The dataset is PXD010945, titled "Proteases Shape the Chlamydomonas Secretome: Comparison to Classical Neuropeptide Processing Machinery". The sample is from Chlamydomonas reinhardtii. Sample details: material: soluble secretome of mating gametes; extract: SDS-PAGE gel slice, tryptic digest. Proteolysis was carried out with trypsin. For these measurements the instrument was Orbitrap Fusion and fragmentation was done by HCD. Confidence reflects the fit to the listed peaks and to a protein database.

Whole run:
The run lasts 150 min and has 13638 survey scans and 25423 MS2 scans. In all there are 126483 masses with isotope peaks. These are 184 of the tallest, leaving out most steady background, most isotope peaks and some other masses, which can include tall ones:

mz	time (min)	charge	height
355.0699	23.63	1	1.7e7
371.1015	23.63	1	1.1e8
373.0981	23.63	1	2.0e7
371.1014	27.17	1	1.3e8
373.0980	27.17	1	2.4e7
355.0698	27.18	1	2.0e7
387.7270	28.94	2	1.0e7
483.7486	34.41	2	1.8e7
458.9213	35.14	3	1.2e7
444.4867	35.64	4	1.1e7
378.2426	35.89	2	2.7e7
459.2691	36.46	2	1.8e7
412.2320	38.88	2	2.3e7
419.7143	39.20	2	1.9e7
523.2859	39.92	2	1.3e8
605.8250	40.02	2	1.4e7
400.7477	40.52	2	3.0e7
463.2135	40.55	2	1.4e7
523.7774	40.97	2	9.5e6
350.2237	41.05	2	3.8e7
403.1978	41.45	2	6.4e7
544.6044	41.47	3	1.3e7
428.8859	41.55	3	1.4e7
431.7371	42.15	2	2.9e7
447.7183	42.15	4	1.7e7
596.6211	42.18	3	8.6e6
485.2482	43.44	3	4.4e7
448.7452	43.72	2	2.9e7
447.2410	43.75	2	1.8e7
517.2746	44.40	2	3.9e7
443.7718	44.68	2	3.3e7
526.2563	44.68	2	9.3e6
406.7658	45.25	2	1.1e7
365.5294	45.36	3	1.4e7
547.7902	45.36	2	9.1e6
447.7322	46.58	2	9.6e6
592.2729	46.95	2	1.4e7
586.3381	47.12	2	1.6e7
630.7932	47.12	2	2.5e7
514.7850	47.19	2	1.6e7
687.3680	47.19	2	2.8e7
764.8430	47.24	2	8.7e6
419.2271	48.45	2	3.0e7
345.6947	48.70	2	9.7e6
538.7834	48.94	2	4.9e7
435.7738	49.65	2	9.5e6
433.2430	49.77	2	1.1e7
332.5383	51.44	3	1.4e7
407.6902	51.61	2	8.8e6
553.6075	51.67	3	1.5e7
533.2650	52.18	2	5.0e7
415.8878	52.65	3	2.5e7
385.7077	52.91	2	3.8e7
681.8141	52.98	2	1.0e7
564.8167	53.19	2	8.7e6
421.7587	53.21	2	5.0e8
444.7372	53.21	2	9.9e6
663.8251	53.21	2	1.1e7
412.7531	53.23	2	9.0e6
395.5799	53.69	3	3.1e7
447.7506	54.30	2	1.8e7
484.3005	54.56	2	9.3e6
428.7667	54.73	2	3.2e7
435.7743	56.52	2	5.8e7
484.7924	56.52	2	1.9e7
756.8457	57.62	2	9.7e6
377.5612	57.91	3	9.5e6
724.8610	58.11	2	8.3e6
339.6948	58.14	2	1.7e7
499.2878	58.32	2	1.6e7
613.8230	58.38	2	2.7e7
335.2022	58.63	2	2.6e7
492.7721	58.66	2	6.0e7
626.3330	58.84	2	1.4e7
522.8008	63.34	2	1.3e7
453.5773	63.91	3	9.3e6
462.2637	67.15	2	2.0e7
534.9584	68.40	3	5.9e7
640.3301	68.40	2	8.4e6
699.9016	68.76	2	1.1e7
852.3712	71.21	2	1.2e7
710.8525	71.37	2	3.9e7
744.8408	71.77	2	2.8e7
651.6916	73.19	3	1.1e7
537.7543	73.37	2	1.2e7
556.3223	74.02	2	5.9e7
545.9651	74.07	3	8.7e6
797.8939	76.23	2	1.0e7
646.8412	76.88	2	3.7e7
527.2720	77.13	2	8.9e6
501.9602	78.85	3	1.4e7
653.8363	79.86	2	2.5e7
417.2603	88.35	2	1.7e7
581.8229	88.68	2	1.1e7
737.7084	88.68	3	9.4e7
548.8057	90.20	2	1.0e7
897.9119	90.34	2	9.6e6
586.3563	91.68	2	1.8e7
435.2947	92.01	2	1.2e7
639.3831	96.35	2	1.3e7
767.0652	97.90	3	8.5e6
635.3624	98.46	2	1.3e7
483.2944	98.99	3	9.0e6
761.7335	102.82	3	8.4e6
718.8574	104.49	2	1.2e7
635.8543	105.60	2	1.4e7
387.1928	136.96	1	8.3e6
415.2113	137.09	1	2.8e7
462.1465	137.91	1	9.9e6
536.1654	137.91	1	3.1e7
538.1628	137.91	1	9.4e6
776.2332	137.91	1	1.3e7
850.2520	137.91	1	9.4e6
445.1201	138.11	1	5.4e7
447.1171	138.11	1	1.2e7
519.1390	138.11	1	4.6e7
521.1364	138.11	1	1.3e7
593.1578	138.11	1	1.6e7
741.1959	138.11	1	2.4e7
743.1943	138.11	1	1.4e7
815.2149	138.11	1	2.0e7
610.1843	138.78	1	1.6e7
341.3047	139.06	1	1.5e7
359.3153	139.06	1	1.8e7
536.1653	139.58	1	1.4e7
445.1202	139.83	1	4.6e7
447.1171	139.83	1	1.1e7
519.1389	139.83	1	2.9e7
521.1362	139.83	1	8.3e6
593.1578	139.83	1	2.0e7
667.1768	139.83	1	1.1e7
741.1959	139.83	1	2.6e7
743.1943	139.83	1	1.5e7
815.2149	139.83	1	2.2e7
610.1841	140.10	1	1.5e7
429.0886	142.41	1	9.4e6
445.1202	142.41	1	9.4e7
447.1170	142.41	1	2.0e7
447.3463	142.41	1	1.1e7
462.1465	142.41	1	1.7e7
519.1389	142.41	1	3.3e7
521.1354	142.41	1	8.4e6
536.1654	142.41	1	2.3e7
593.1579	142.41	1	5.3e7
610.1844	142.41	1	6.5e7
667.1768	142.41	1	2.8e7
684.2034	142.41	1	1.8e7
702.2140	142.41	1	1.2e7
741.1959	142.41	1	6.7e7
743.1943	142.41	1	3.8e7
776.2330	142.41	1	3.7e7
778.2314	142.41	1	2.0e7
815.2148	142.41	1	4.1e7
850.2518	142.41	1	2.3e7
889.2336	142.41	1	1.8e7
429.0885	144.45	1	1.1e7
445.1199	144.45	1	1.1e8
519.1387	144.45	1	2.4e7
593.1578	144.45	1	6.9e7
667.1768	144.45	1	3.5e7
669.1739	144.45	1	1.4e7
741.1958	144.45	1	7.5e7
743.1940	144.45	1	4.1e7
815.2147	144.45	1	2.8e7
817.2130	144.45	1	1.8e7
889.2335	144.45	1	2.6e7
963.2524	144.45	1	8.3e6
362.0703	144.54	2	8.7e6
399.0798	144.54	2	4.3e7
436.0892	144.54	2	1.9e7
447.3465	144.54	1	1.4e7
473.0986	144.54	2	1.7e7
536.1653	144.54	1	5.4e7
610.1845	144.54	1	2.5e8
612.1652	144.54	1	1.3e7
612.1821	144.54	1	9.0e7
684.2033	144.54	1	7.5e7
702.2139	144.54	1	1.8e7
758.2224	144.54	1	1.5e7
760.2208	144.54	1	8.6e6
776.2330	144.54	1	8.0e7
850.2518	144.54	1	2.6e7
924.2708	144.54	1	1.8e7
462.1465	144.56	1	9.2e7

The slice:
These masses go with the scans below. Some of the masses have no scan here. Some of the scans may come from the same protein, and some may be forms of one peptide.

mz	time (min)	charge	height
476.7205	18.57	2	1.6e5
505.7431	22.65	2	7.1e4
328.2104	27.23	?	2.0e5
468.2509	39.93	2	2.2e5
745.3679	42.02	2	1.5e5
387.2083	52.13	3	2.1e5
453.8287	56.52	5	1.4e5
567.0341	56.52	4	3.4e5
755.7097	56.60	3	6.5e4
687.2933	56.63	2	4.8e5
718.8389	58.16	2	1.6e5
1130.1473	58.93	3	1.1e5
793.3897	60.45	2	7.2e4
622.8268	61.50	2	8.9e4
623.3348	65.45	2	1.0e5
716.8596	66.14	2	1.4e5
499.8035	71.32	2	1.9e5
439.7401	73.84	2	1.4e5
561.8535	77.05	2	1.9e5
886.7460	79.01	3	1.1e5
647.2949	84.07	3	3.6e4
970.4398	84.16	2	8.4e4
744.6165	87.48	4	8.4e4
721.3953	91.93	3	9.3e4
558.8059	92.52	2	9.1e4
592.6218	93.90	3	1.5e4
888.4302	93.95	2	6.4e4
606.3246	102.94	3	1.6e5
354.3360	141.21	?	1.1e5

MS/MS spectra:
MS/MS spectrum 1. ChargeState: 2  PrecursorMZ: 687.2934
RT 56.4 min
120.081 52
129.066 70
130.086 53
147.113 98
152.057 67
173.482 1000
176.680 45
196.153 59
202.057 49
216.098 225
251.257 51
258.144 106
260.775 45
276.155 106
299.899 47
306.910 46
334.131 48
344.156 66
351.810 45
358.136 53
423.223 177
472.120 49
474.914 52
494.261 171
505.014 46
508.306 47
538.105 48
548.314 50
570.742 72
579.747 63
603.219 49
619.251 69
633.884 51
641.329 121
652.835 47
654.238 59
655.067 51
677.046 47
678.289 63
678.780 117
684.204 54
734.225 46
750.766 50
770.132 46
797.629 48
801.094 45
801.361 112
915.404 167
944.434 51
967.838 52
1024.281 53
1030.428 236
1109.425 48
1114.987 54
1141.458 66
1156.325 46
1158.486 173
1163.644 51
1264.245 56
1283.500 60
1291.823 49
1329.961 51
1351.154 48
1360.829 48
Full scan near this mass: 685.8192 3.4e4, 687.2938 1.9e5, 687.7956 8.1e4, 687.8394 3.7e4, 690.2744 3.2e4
Explained peaks: imm(F) = 120.081, y1-NH3+ = 130.086, y1+ = 147.113, b2+ = 216.098, y2-H2O+ = 258.144, y2+ = 276.155, b3+ = 344.156, int. NQD = 358.136, y3+ = 423.223, y4+ = 494.261, y9-H2O++ = 570.742, y9++ = 579.747, y5+ = 641.329, p-H2O++ = 678.289, p-NH3++ = 678.780, y6+ = 801.361, y7+ = 915.404, y8+ = 1030.428, y9-NH3+ = 1141.458, y9+ = 1158.486
Call: TNQDNC(cam)FAFEK 99%
From: PPM-type phosphatase domain-containing protein (CHLRE_01g030200v5, A8HQG8)

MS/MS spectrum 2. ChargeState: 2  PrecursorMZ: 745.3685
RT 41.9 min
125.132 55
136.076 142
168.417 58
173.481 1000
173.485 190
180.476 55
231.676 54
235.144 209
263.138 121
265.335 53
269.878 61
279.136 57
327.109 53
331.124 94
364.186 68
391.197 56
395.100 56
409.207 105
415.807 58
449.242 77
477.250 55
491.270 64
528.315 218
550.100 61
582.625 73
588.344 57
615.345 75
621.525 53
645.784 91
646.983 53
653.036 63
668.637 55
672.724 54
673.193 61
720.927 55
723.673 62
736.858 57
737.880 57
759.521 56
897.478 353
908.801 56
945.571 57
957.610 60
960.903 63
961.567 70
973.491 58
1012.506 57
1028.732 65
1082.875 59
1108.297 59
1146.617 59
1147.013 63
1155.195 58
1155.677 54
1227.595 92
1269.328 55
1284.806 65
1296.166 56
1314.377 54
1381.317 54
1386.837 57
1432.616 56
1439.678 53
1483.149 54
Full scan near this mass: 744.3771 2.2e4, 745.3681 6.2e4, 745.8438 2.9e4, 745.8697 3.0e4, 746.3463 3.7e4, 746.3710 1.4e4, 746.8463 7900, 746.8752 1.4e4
Explained peaks: imm(Y) = 136.076, a2+ = 235.144, b2+ = 263.138, int. TND = 331.124, b3+ = 364.186, y9++ = 449.242, y5+ = 528.315, y6+ = 615.345, p-NH3++ = 736.858, y9+ = 897.478, y10+ = 1012.506, y12+ = 1227.595
Call: YVTNDPNASPGNLK 90%
From: PPM-type phosphatase domain-containing protein (CHLRE_01g030200v5, A8HQG8)

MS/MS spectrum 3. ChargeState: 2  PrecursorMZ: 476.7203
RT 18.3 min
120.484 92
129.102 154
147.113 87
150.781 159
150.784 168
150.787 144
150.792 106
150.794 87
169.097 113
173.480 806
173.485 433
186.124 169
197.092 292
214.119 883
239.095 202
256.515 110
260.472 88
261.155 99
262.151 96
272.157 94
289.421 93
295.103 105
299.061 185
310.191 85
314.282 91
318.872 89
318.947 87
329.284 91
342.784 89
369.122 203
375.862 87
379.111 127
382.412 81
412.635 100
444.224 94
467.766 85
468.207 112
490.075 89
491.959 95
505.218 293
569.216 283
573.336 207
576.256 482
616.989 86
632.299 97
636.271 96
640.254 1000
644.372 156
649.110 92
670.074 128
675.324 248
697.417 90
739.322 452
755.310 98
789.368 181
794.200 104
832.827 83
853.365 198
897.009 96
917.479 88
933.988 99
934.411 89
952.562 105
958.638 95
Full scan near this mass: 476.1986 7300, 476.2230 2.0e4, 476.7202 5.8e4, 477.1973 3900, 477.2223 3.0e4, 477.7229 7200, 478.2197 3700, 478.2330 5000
Explained peaks: a2+ = 186.124, b2-NH3+ = 197.092, b2+ = 214.119, y2+ = 262.151, int. AC(cam)M(ox) = 379.111, p-NH3++ = 468.207, y4-CH4SO+ = 505.218, y4+ = 569.216, y5-CH4SO+ = 576.256, y5+ = 640.254, y6-CH4SO+ = 675.324, y6+ = 739.322, y7-CH4SO+ = 789.368, y7+ = 853.365
Call: VNVAC(cam)M(ox)SR 99%
From: PPM-type phosphatase domain-containing protein (CHLRE_01g030200v5, A8HQG8)

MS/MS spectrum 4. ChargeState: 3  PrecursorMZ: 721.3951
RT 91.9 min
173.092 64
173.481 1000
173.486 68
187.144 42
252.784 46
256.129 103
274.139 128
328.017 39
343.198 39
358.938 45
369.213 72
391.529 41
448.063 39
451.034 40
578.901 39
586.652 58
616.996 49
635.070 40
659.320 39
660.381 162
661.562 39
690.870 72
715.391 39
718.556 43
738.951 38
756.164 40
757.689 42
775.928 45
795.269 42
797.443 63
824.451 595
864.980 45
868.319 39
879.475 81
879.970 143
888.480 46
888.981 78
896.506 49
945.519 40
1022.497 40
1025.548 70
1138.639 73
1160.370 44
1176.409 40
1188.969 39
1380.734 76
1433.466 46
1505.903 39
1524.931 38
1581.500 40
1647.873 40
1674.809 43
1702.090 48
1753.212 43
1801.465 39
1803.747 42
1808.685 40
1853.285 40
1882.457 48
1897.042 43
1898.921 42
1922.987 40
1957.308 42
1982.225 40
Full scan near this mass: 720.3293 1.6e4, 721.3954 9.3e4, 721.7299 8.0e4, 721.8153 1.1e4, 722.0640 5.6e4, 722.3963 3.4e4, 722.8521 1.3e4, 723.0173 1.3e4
Explained peaks: b2+ = 173.092, b3-H2O+ = 256.129, b3+ = 274.139, int. TIQ = 343.198, b4-H2O+ = 369.213, y5+ = 660.381, y11++ = 690.870, p-H2O+++ = 715.391, y13++ = 775.928, y6+ = 797.443, y14++ = 824.451, y7-NH3+ = 879.475, y15-NH3++ = 879.970, y15++ = 888.480, y15++ 13C = 888.981, y7+ = 896.506, y8+ = 1025.548, y9+ = 1138.639, y11+ = 1380.734, y14+ = 1647.873
Call: TATIQPAVNQIEVHPFLQR 99%
From: NADP-dependent oxidoreductase domain-containing protein (CHLRE_16g692800v5, A8JBH9)

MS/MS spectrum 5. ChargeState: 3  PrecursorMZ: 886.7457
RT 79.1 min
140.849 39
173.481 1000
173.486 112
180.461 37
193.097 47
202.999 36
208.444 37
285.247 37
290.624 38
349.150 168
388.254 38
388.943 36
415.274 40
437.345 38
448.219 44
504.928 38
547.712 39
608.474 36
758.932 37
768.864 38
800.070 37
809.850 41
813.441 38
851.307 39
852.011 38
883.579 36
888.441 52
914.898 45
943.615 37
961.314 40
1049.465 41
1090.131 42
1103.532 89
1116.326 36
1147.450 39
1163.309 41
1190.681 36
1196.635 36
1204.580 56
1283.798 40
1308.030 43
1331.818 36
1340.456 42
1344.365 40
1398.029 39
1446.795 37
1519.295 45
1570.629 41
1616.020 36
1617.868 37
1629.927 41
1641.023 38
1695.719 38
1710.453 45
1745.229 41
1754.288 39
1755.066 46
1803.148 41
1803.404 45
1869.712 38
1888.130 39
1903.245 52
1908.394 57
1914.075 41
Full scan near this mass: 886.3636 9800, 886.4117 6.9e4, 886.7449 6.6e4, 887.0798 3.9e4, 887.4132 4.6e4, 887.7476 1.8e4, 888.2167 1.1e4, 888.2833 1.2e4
Explained peaks: a2+ = 193.097, b3+ = 349.150, y4+ = 388.254, b4+ = 448.219, y8+ = 888.441, y10+ = 1103.532, y11+ = 1204.580
Call: GYQVITLTDC(cam)C(cam)AATSQEQQDAAVK isolated at M+1 90%
From: Isochorismatase-like domain-containing protein (CHLRE_17g706800v5, A8IRB7)

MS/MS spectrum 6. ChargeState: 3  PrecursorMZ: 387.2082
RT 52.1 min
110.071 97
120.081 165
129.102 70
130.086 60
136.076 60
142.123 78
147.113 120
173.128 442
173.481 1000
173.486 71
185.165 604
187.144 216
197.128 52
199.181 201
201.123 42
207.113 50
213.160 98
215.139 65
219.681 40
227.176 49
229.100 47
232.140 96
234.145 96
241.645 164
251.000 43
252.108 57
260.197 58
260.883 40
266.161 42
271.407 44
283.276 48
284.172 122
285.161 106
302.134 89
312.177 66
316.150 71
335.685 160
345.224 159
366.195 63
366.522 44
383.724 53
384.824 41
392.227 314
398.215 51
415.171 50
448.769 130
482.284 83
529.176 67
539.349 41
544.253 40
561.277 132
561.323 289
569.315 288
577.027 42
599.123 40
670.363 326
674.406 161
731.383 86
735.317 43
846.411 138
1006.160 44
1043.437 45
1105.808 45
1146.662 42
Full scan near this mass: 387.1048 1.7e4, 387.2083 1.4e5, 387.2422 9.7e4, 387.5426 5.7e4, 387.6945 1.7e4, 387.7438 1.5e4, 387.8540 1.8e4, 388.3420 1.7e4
Explained peaks: imm(H) = 110.071, y1-H2O+ = 129.102, y1-NH3+ = 130.086, imm(Y) = 136.076, y1+ = 147.113, a2+ = 187.144, b2-H2O+ = 197.128, b2+ = 215.139, y2-H2O+ = 266.161, y2+ = 284.172, y6++ = 366.195, y3+ = 398.215, y4-NH3+ = 544.253, y4+ = 561.277, y6+ = 731.383, y7+ = 846.411
Call: ITVDGIYNHK 99%
From: Sulfur stress regulator (Sac3, Q9ZSM9)

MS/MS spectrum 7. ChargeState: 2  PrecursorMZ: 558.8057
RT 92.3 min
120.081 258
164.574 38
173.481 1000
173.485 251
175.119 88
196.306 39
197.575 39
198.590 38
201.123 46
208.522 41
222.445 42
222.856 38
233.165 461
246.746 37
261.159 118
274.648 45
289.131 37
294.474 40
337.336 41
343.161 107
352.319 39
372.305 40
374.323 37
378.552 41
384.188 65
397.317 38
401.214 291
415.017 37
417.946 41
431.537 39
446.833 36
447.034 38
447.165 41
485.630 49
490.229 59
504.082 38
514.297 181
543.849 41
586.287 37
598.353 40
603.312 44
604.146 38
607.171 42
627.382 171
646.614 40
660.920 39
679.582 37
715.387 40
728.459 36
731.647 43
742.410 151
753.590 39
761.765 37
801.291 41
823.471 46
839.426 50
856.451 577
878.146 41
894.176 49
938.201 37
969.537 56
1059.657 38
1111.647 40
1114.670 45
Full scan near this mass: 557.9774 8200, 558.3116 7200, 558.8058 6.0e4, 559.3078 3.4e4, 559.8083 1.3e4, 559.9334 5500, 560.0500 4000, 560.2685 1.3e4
Explained peaks: imm(F) = 120.081, y1+ = 175.119, a2+ = 233.165, b2+ = 261.159, int. LND = 343.161, y3-NH3+ = 384.188, y3+ = 401.214, b4+ = 490.229, y4+ = 514.297, b5-NH3+ = 586.287, b5+ = 603.312, y5+ = 627.382, y6+ = 742.410, y7-NH3+ = 839.426, y7+ = 856.451, y8+ = 969.537
Call: FLNDLLPER 99%
From: CMP/dCMP-type deaminase domain-containing protein (CHLRE_13g570550v5, A0A2K3CZM2)

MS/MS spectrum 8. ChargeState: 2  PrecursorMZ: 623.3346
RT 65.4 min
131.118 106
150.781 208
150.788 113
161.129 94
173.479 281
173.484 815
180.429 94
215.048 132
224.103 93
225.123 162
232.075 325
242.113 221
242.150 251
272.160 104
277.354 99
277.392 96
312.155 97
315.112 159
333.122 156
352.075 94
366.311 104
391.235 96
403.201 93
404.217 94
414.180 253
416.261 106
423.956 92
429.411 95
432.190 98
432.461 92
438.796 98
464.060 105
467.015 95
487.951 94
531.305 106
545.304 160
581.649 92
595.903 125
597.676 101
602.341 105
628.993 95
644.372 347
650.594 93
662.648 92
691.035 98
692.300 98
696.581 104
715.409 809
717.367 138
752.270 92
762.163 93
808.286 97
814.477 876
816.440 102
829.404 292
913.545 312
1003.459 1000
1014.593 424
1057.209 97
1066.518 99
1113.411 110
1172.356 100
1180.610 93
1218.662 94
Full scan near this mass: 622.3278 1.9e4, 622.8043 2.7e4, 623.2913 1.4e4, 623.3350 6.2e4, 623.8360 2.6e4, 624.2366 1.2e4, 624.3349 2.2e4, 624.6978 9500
Explained peaks: b2+ = 232.075, b3-H2O+ = 315.112, b3+ = 333.122, b4-H2O+ = 414.180, y3+ = 416.261, b4+ = 432.190, y4+ = 545.304, y5+ = 644.372, y6+ = 715.409, y7+ = 814.477, y8+ = 913.545, y9+ = 1014.593
Call: AC(cam)TVVAVEQLR 99%
From: Queuosine 5'-phosphate N-glycosylase/hydrolase (CHLRE_07g344150v5, A0A2K3DKT0)

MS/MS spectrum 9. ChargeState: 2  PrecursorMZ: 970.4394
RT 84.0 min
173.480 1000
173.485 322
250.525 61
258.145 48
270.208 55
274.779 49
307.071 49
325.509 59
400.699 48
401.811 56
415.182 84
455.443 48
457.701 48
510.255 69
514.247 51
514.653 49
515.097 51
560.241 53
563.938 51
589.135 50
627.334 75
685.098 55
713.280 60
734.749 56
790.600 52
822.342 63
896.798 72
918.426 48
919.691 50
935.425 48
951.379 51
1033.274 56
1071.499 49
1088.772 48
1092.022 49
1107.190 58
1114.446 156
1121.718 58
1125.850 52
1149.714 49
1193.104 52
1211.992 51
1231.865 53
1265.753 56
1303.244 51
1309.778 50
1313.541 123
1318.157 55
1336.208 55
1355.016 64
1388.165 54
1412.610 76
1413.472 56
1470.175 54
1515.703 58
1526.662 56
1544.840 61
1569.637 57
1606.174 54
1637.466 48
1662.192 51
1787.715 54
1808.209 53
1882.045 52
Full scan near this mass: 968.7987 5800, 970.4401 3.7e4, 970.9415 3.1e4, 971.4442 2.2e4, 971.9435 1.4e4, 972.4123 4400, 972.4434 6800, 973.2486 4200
Explained peaks: b4+ = 415.182, b5-H2O+ = 510.255, b6+ = 627.334, y7+ = 822.342, y8+ = 951.379, y9+ = 1114.446, y11+ = 1313.541, y12+ = 1412.610
Call: EAVDIVAQYESAEEAC(cam)R 90%
From: PPM-type phosphatase domain-containing protein (CHLRE_01g030200v5, A8HQG8)

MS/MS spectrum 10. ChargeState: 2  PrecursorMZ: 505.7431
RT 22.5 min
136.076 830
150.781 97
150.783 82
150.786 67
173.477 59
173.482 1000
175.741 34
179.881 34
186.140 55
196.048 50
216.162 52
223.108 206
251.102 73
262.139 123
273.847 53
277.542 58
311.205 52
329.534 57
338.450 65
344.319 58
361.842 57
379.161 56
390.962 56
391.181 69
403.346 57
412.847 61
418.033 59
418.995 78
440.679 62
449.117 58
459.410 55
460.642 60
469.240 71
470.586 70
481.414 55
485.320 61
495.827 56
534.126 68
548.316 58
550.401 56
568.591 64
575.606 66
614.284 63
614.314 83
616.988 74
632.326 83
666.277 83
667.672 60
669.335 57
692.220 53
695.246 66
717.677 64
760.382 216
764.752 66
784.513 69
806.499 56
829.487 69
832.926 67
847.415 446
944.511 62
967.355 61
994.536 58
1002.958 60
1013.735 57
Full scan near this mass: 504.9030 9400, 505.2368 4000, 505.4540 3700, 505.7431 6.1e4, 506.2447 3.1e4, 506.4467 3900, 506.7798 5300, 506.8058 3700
Explained peaks: imm(Y) = 136.076, a2+ = 223.108, b2+ = 251.102, y2+ = 262.139, b3+ = 379.161, y3+ = 391.181, y5-H2O+ = 614.314, y5+ = 632.326, y6+ = 760.382, y7+ = 847.415
Call: YSQQLEDK 99%
From: Queuosine 5'-phosphate N-glycosylase/hydrolase (CHLRE_07g344150v5, A0A2K3DKT0)

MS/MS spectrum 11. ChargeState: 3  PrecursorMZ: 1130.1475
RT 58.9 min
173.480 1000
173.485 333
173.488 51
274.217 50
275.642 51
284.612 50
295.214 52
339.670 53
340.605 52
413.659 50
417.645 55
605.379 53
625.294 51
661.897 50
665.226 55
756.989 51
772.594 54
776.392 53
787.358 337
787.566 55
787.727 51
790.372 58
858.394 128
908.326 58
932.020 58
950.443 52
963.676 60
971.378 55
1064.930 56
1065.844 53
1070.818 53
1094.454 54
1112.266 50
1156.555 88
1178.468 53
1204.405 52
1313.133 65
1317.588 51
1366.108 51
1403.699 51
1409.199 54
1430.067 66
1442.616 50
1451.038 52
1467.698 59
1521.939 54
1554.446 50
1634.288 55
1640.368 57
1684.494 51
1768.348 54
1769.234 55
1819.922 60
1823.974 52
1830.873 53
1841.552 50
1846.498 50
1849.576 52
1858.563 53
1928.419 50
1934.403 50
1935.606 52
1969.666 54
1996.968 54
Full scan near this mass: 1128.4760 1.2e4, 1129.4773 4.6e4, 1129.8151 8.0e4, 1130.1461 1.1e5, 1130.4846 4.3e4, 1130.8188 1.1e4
Explained peaks: y14++ = 776.392, y6+ = 787.358, y7+ = 858.394, y10+ = 1156.555
Call: LNGEGEGGDEQDM(ox)EGGDEPAVQGQLAPEEQER isolated at M+2 60%; other 40%
From: PPM-type phosphatase domain-containing protein (CHLRE_01g030200v5, A8HQG8), if the peptide is right

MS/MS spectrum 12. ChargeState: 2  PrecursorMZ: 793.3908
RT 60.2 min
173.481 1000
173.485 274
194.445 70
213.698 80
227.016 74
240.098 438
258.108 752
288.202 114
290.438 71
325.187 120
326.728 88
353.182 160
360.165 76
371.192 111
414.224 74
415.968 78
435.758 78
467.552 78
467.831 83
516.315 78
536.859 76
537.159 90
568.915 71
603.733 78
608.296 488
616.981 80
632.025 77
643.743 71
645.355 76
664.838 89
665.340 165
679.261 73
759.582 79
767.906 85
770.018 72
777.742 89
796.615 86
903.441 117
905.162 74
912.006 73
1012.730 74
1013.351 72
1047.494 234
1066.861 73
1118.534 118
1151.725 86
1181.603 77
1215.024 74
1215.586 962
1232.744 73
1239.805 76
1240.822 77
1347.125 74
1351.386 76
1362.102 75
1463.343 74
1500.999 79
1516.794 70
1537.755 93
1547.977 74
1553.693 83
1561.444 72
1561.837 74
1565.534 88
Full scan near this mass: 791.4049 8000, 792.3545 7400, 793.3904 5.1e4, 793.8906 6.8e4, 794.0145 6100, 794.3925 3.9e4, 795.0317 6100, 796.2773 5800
Explained peaks: b2-H2O+ = 240.098, b2+ = 258.108, y2+ = 288.202, b3-H2O+ = 353.182, b3+ = 371.192, y4+ = 516.315, y11++ = 608.296, y5+ = 645.355, y12++ = 664.838, y7+ = 903.441, y9+ = 1047.494, y10+ = 1118.534, y11+ = 1215.586
Call: EQIPAGSEEEVEIR 99%
From: Queuosine 5'-phosphate N-glycosylase/hydrolase (CHLRE_07g344150v5, A0A2K3DKT0)

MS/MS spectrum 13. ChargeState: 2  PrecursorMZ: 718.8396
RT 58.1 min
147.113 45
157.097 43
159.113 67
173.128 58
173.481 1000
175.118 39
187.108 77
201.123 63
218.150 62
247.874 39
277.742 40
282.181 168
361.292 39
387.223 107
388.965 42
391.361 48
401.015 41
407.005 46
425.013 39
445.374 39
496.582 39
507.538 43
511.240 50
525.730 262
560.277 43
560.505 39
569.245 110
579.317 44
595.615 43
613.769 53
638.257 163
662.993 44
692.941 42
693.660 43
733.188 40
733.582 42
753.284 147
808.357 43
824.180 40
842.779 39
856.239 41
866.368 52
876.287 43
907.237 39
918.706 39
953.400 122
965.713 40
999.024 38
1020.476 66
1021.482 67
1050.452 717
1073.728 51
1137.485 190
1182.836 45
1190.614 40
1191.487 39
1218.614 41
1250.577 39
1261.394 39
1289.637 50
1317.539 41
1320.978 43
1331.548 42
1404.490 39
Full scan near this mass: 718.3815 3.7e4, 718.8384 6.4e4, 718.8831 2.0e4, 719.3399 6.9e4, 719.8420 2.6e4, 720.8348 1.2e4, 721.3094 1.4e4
Explained peaks: a2+ = 159.113, int. SL-CO = 173.128, y1+ = 175.118, b2+ = 187.108, int. SL = 201.123, b3-H2O+ = 282.181, b4+ = 387.223, y9++ = 525.730, y10++ = 569.245, y5+ = 638.257, y6+ = 753.284, y7+ = 866.368, y8+ = 953.400, y9+ = 1050.452, y10+ = 1137.485, y11+ = 1250.577
Call: VSLSPSLDSC(cam)ESR 99%
From: Nudix hydrolase domain-containing protein (CHLRE_13g582201v5, A0A2K3D0H1)

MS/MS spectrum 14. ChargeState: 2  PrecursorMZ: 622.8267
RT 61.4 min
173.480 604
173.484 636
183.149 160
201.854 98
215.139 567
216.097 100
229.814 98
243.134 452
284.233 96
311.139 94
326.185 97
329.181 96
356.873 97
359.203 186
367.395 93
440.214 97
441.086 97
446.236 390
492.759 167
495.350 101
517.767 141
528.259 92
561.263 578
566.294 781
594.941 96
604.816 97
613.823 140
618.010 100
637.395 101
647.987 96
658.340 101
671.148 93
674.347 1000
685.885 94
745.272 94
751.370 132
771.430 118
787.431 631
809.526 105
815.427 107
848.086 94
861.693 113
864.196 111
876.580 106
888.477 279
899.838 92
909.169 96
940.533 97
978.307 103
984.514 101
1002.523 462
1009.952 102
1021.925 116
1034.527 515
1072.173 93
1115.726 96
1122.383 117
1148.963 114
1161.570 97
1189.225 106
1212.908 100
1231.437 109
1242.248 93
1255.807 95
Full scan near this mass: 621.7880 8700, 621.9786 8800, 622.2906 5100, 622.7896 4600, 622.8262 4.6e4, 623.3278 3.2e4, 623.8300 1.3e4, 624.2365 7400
Explained peaks: a2+ = 215.139, int. NT = 216.097, b2+ = 243.134, a3+ = 329.181, y3+ = 359.203, b4-H2O+ = 440.214, y4+ = 446.236, y9-H2O++ = 492.759, y5+ = 561.263, p-H2O++ = 613.823, y6+ = 674.347, y7+ = 787.431, y8+ = 888.477, y9-H2O+ = 984.514, y9+ = 1002.523
Call: LENTLLDSSPR 99%
From: Sulfur stress regulator (Sac3, Q9ZSM9)

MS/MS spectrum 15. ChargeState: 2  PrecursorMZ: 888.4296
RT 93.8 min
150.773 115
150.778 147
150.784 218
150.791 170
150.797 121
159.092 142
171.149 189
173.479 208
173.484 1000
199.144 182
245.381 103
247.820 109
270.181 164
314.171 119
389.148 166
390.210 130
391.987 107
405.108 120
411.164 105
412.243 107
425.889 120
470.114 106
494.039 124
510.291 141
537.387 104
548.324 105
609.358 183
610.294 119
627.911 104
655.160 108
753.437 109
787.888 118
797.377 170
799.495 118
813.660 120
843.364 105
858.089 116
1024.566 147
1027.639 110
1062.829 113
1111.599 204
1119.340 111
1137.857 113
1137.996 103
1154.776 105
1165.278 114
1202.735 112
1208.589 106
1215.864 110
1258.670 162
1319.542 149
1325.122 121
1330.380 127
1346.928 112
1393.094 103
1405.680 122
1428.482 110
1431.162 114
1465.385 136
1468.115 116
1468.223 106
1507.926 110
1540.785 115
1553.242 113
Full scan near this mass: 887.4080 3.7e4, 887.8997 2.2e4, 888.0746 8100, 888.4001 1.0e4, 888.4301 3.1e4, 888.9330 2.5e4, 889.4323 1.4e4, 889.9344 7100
Explained peaks: b3+ = 389.148, y4+ = 510.291, y5+ = 609.358, y10+ = 1024.566, y11+ = 1111.599, y12+ = 1258.670
Call: IDC(cam)EFSGSTAVVSYLK 90%
From: PPM-type phosphatase domain-containing protein (CHLRE_01g030200v5, A8HQG8)

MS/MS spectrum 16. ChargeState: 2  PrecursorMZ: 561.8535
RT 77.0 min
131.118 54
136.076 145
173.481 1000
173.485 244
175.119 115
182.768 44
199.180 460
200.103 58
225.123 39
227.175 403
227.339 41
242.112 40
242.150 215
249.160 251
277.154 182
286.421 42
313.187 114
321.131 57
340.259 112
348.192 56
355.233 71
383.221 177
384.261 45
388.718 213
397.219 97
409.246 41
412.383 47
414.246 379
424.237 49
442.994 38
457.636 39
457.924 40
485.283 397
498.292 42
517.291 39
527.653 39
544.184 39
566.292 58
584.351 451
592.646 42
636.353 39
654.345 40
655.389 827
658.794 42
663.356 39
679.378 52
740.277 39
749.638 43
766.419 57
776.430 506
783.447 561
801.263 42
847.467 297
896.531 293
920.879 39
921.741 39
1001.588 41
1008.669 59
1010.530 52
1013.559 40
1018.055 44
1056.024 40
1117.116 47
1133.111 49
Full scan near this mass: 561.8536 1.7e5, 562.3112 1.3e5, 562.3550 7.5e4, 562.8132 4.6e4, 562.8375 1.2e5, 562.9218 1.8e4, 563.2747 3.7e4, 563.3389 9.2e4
Explained peaks: y1+ = 175.119, a2+ = 199.180, int. QA = 200.103, b2+ = 227.175, int. LQ = 242.150, int. LQA = 313.187, b3+ = 340.259, int. LLQ = 355.233, y4-NH3+ = 397.219, y4+ = 414.246, y5+ = 485.283, y6+ = 584.351, y7+ = 655.389, y8-NH3+ = 766.419, y8+ = 783.447, y9+ = 896.531
Call: LLLQAVAPAAR 99%
From: CMP/dCMP-type deaminase domain-containing protein (CHLRE_13g570550v5, A0A2K3CZM2)
Likely interfering peptide: LYAPLYVER/2 at m/z 562.31, with b2+ = 277.154, b3+ = 348.192, y4+ = 566.292, y5+ = 679.378, y6+ = 776.430, y7+ = 847.467, y8+ = 1010.530

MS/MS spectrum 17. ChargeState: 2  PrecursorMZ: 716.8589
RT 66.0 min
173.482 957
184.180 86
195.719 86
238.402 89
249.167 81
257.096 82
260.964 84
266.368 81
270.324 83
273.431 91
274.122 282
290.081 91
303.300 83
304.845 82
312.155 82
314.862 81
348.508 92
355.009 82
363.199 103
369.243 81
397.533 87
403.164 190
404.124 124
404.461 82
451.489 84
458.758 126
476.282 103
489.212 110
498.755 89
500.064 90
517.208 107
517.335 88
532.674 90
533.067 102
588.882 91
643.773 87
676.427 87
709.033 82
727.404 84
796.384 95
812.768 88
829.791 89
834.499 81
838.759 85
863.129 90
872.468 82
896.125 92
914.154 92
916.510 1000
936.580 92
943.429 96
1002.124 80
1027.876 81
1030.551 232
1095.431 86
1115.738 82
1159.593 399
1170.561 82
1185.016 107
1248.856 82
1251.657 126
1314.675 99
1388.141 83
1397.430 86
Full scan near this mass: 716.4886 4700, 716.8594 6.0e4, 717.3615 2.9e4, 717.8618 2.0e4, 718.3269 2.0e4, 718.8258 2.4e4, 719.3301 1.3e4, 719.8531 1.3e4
Explained peaks: b2+ = 274.122, y3+ = 363.199, b3+ = 403.164, int. C(cam)EN = 404.124, y8++ = 458.758, y4+ = 476.282, a4+ = 489.212, b4+ = 517.208, y8+ = 916.510, y9+ = 1030.551, y10+ = 1159.593
Call: IC(cam)ENPTLELSTR 90%
From: Uncharacterized protein (CHLRE_16g655150v5, A0A2K3CT48)

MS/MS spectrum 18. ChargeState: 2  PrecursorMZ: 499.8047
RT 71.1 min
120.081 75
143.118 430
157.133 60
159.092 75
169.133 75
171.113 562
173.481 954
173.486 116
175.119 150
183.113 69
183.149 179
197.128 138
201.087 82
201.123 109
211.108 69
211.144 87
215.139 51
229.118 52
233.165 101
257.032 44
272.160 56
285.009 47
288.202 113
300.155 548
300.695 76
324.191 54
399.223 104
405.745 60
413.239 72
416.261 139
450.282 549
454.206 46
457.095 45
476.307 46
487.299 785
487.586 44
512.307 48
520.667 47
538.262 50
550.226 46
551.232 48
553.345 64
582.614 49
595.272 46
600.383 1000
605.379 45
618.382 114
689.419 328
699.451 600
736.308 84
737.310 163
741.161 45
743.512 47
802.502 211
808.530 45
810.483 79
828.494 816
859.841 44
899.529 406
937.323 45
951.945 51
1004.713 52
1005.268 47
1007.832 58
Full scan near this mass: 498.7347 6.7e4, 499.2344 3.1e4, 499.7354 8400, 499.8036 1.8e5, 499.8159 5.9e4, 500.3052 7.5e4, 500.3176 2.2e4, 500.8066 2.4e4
Explained peaks: a2+ = 143.118, b2+ = 171.113, y1+ = 175.119, int. AE = 201.087, int. EV-CO = 201.123, int. EV-H2O = 211.108, int. EV = 229.118, a3+ = 272.160, y2+ = 288.202, b3+ = 300.155, y5++ = 300.695, b4+ = 399.223, y7-H2O++ = 405.745, int. AEVL = 413.239, y3+ = 416.261, y4+ = 487.299, b5+ = 512.307, y5+ = 600.383, y6+ = 699.451, y7-H2O+ = 810.483, y7+ = 828.494, y8+ = 899.529
Call: VAEVLAQLR 99%
From: Nudix hydrolase domain-containing protein (CHLRE_13g582201v5, A0A2K3D0H1)

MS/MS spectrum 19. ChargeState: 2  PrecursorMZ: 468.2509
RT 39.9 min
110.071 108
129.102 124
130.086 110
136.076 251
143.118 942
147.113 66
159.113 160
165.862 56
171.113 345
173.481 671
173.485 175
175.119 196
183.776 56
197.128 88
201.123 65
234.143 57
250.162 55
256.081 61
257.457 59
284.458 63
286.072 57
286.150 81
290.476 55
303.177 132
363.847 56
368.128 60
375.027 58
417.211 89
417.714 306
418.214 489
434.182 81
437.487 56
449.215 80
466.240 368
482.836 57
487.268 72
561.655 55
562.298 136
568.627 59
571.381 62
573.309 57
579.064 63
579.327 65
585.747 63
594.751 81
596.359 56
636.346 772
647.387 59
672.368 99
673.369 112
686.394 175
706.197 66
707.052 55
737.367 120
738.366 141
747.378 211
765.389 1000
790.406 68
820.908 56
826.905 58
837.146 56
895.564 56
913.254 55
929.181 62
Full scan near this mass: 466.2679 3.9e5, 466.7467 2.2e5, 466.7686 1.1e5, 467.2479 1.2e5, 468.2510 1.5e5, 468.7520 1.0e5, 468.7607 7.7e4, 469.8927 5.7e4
Explained peaks: imm(Y) = 136.076, a2+ = 143.118, b2+ = 171.113, y1+ = 175.119, y2-NH3+ = 286.150, y2+ = 303.177, y3-NH3+ = 449.215, y3+ = 466.240, y4-NH3+ = 562.298, y4+ = 579.327, y5+ = 636.346, y6-H2O+ = 747.378, y6+ = 765.389
Call: AVEGLYQR 99%
From: Defective in cullin neddylation protein (CHLRE_12g487400v5, A0A2K3D2D4)

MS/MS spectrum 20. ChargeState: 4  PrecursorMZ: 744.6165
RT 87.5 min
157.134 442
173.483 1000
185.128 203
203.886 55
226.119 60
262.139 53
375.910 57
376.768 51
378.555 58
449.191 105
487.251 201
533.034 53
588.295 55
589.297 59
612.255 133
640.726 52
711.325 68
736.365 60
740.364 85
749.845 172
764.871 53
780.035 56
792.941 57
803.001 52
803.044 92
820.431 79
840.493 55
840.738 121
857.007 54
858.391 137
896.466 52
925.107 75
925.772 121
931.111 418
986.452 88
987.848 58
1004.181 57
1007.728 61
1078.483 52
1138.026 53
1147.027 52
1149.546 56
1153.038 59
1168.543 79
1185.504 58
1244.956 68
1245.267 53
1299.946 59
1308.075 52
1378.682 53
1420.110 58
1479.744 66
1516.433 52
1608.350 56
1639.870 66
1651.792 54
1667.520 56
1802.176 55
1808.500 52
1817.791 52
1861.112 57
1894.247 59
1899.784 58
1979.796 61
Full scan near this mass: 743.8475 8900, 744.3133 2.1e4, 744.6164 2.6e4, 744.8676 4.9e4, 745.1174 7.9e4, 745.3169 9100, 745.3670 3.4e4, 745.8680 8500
Explained peaks: a2+ = 157.134, b2+ = 185.128, y2+ = 262.139, y4+ = 487.251, y5+ = 588.295, p-NH3++++ = 740.364, y13++ = 749.845, y22+++ = 803.044, y23+++ = 840.738, y26+++ = 931.111, y18++ = 986.452, b22++ = 1138.026, y10+ = 1149.546, y21++ = 1168.543
Call: ALGDVLAHQVGVTSEPDHSTMELTPQDK 90%
From: PPM-type phosphatase domain-containing protein (CHLRE_01g030200v5, A8HQG8)

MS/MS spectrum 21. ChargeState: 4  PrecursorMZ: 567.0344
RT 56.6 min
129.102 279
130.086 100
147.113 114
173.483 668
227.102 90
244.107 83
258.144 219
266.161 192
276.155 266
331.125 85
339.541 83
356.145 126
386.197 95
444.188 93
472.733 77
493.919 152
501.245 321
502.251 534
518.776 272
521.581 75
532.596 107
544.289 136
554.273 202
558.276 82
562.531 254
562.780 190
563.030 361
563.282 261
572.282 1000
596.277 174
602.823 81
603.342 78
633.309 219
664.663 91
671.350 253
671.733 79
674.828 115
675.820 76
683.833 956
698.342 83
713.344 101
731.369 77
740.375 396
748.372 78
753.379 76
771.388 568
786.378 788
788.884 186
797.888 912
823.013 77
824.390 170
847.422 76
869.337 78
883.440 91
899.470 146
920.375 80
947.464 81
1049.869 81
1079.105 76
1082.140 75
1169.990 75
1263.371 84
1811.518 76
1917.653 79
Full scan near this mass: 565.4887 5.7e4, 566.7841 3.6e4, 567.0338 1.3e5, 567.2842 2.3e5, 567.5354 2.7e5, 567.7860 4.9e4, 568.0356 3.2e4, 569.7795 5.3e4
Explained peaks: y1-H2O+ = 129.102, y1-NH3+ = 130.086, y1+ = 147.113, int. PE = 227.102, int. GW = 244.107, y2-H2O+ = 258.144, int. HK = 266.161, y2+ = 276.155, int. TND = 331.125, int. PEE = 356.145, y7++ = 386.197, int. GWEA = 444.188, y13+++ = 493.919, b4+ = 501.245, y4+ = 502.251, y9++ = 518.776, a5+ = 544.289, b5-H2O+ = 554.273, p-H2O++++ = 562.531, p-NH3++++ = 562.780, p-NH3++++ 13C = 563.030, p-NH3++++ 13C2 = 563.282, b5+ = 572.282, y11++ = 633.309, b6+ = 671.350, y13-H2O++ = 731.369, y13++ = 740.375, y7-H2O+ = 753.379, y7+ = 771.388, b7+ = 786.378, y14-H2O++ = 788.884, y14++ = 797.888, y15++ = 847.422, b8+ = 899.470, y17++ = 947.464
Call: KGWEAVDLTNDHKPTAPEEK 99%
From: PPM-type phosphatase domain-containing protein (CHLRE_01g030200v5, A8HQG8)

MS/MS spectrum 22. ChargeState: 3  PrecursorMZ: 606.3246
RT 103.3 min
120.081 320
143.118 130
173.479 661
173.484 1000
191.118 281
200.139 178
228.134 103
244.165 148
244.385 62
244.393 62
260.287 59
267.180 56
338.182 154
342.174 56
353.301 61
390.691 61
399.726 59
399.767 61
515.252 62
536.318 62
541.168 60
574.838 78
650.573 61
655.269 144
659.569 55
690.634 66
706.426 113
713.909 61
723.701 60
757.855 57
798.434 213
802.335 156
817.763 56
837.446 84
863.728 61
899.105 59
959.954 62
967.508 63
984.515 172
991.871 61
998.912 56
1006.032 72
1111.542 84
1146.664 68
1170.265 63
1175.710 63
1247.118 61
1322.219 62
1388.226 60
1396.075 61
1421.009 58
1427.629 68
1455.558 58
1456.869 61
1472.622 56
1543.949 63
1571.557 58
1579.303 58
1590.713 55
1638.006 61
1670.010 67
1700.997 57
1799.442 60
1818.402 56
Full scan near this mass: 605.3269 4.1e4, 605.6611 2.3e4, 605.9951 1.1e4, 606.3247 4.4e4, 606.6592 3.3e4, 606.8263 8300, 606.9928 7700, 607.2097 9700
Explained peaks: imm(F) = 120.081, a2+ = 143.118, a3+ = 244.165, y2+ = 338.182, y5+ = 655.269, b7+ = 706.426, y6+ = 802.335, y9+ = 1111.542
Call: GITIIHAPIVFSDDYR 90%
From: Isochorismatase-like domain-containing protein (CHLRE_17g706800v5, A8IRB7)

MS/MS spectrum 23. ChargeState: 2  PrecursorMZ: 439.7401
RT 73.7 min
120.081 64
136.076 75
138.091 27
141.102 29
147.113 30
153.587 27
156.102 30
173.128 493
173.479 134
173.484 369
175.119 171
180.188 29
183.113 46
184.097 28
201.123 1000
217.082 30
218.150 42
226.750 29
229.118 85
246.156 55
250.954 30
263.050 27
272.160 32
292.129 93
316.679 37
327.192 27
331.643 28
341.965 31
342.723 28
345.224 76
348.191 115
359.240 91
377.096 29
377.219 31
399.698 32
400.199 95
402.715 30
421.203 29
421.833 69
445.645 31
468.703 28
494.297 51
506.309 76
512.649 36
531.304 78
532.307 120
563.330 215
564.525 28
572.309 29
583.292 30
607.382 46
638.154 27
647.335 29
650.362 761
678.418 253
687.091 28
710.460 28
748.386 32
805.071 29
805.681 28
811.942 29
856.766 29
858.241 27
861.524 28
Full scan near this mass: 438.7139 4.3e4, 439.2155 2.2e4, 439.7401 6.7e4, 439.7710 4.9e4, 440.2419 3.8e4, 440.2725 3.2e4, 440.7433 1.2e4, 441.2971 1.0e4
Explained peaks: imm(F) = 120.081, y1+ = 175.119, a2+ = 201.123, b2+ = 229.118, y2+ = 246.156, int. SGF = 292.129, y6-H2O++ = 316.679, y3+ = 359.240, y4+ = 506.309, y5+ = 563.330, y6+ = 650.362
Call: DLSGFIAR 95%
From: Nudix hydrolase domain-containing protein (CHLRE_13g582201v5, A0A2K3D0H1)
Likely interfering peptide: SLALYIAK/2 at m/z 439.77, with y1+ = 147.113, y2+ = 218.150, b3+ = 272.160, y4+ = 494.297, y5+ = 607.382, y6+ = 678.418

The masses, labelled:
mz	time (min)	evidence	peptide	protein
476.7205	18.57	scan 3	VNVAC(cam)M(ox)SR	PPM-type phosphatase domain-containing protein (A8HQG8)
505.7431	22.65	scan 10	YSQQLEDK	Queuosine 5'-phosphate N-glycosylase/hydrolase (A0A2K3DKT0)
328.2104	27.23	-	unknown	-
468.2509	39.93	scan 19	AVEGLYQR	Defective in cullin neddylation protein (A0A2K3D2D4)
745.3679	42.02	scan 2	YVTNDPNASPGNLK	PPM-type phosphatase domain-containing protein (A8HQG8)
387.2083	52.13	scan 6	ITVDGIYNHK	Sac3
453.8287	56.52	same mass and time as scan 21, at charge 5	KGWEAVDLTNDHKPTAPEEK	PPM-type phosphatase domain-containing protein (A8HQG8)
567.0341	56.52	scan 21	KGWEAVDLTNDHKPTAPEEK	PPM-type phosphatase domain-containing protein (A8HQG8)
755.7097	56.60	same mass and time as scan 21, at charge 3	KGWEAVDLTNDHKPTAPEEK	PPM-type phosphatase domain-containing protein (A8HQG8)
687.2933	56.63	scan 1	TNQDNC(cam)FAFEK	PPM-type phosphatase domain-containing protein (A8HQG8)
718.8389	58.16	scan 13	VSLSPSLDSC(cam)ESR	Nudix hydrolase domain-containing protein (A0A2K3D0H1)
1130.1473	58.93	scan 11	LNGEGEGGDEQDM(ox)EGGDEPAVQGQLAPEEQER isolated at M+2 (uncertain)	PPM-type phosphatase domain-containing protein (A8HQG8), if the peptide is right
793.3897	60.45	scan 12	EQIPAGSEEEVEIR	Queuosine 5'-phosphate N-glycosylase/hydrolase (A0A2K3DKT0)
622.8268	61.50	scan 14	LENTLLDSSPR	Sac3
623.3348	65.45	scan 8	AC(cam)TVVAVEQLR	Queuosine 5'-phosphate N-glycosylase/hydrolase (A0A2K3DKT0)
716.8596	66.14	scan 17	IC(cam)ENPTLELSTR	Uncharacterized protein (A0A2K3CT48)
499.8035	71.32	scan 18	VAEVLAQLR	Nudix hydrolase domain-containing protein (A0A2K3D0H1)
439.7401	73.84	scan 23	DLSGFIAR	Nudix hydrolase domain-containing protein (A0A2K3D0H1)
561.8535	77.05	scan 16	LLLQAVAPAAR	CMP/dCMP-type deaminase domain-containing protein (A0A2K3CZM2)
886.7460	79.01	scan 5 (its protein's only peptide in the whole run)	GYQVITLTDC(cam)C(cam)AATSQEQQDAAVK isolated at M+1	Isochorismatase-like domain-containing protein (A8IRB7) (rests on one peptide)
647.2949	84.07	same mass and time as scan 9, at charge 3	EAVDIVAQYESAEEAC(cam)R	PPM-type phosphatase domain-containing protein (A8HQG8)
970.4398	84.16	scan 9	EAVDIVAQYESAEEAC(cam)R	PPM-type phosphatase domain-containing protein (A8HQG8)
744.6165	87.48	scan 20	ALGDVLAHQVGVTSEPDHSTMELTPQDK	PPM-type phosphatase domain-containing protein (A8HQG8)
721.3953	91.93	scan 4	TATIQPAVNQIEVHPFLQR	NADP-dependent oxidoreductase domain-containing protein (A8JBH9)
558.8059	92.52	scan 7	FLNDLLPER	CMP/dCMP-type deaminase domain-containing protein (A0A2K3CZM2)
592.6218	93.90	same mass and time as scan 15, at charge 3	IDC(cam)EFSGSTAVVSYLK	PPM-type phosphatase domain-containing protein (A8HQG8)
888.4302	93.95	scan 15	IDC(cam)EFSGSTAVVSYLK	PPM-type phosphatase domain-containing protein (A8HQG8)
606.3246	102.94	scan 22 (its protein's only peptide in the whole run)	GITIIHAPIVFSDDYR	Isochorismatase-like domain-containing protein (A8IRB7) (rests on one peptide)
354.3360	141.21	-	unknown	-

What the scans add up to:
- Scans 1, 2, 3, 9, 15, 20 and 21: 7 peptides of PPM-type phosphatase domain-containing protein (CHLRE_01g030200v5, A8HQG8). These scans cover residues 95-108, 145-152, 162-172, 236-251, 273-292, 333-360 and 377-393 of its 424 residues. Scan 11 may belong here too.
- Scans 5 and 22: 2 peptides of Isochorismatase-like domain-containing protein (CHLRE_17g706800v5, A8IRB7). These scans cover residues 55-70 and 159-182 of its 205 residues.
- Scans 6 and 14: 2 peptides of Sulfur stress regulator (Sac3, Q9ZSM9). These scans cover residues 145-155 and 274-283 of its 357 residues.
- Scans 7 and 16: 2 peptides of CMP/dCMP-type deaminase domain-containing protein (CHLRE_13g570550v5, A0A2K3CZM2). These scans cover residues 167-175 and 311-321 of its 330 residues.
- Scans 8, 10 and 12: 3 peptides of Queuosine 5'-phosphate N-glycosylase/hydrolase (CHLRE_07g344150v5, A0A2K3DKT0). These scans cover residues 265-272 and 277-301 of its 348 residues.
- Scans 13, 18 and 23: 3 peptides of Nudix hydrolase domain-containing protein (CHLRE_13g582201v5, A0A2K3D0H1). These scans cover residues 3-10, 63-75 and 79-87 of its 297 residues.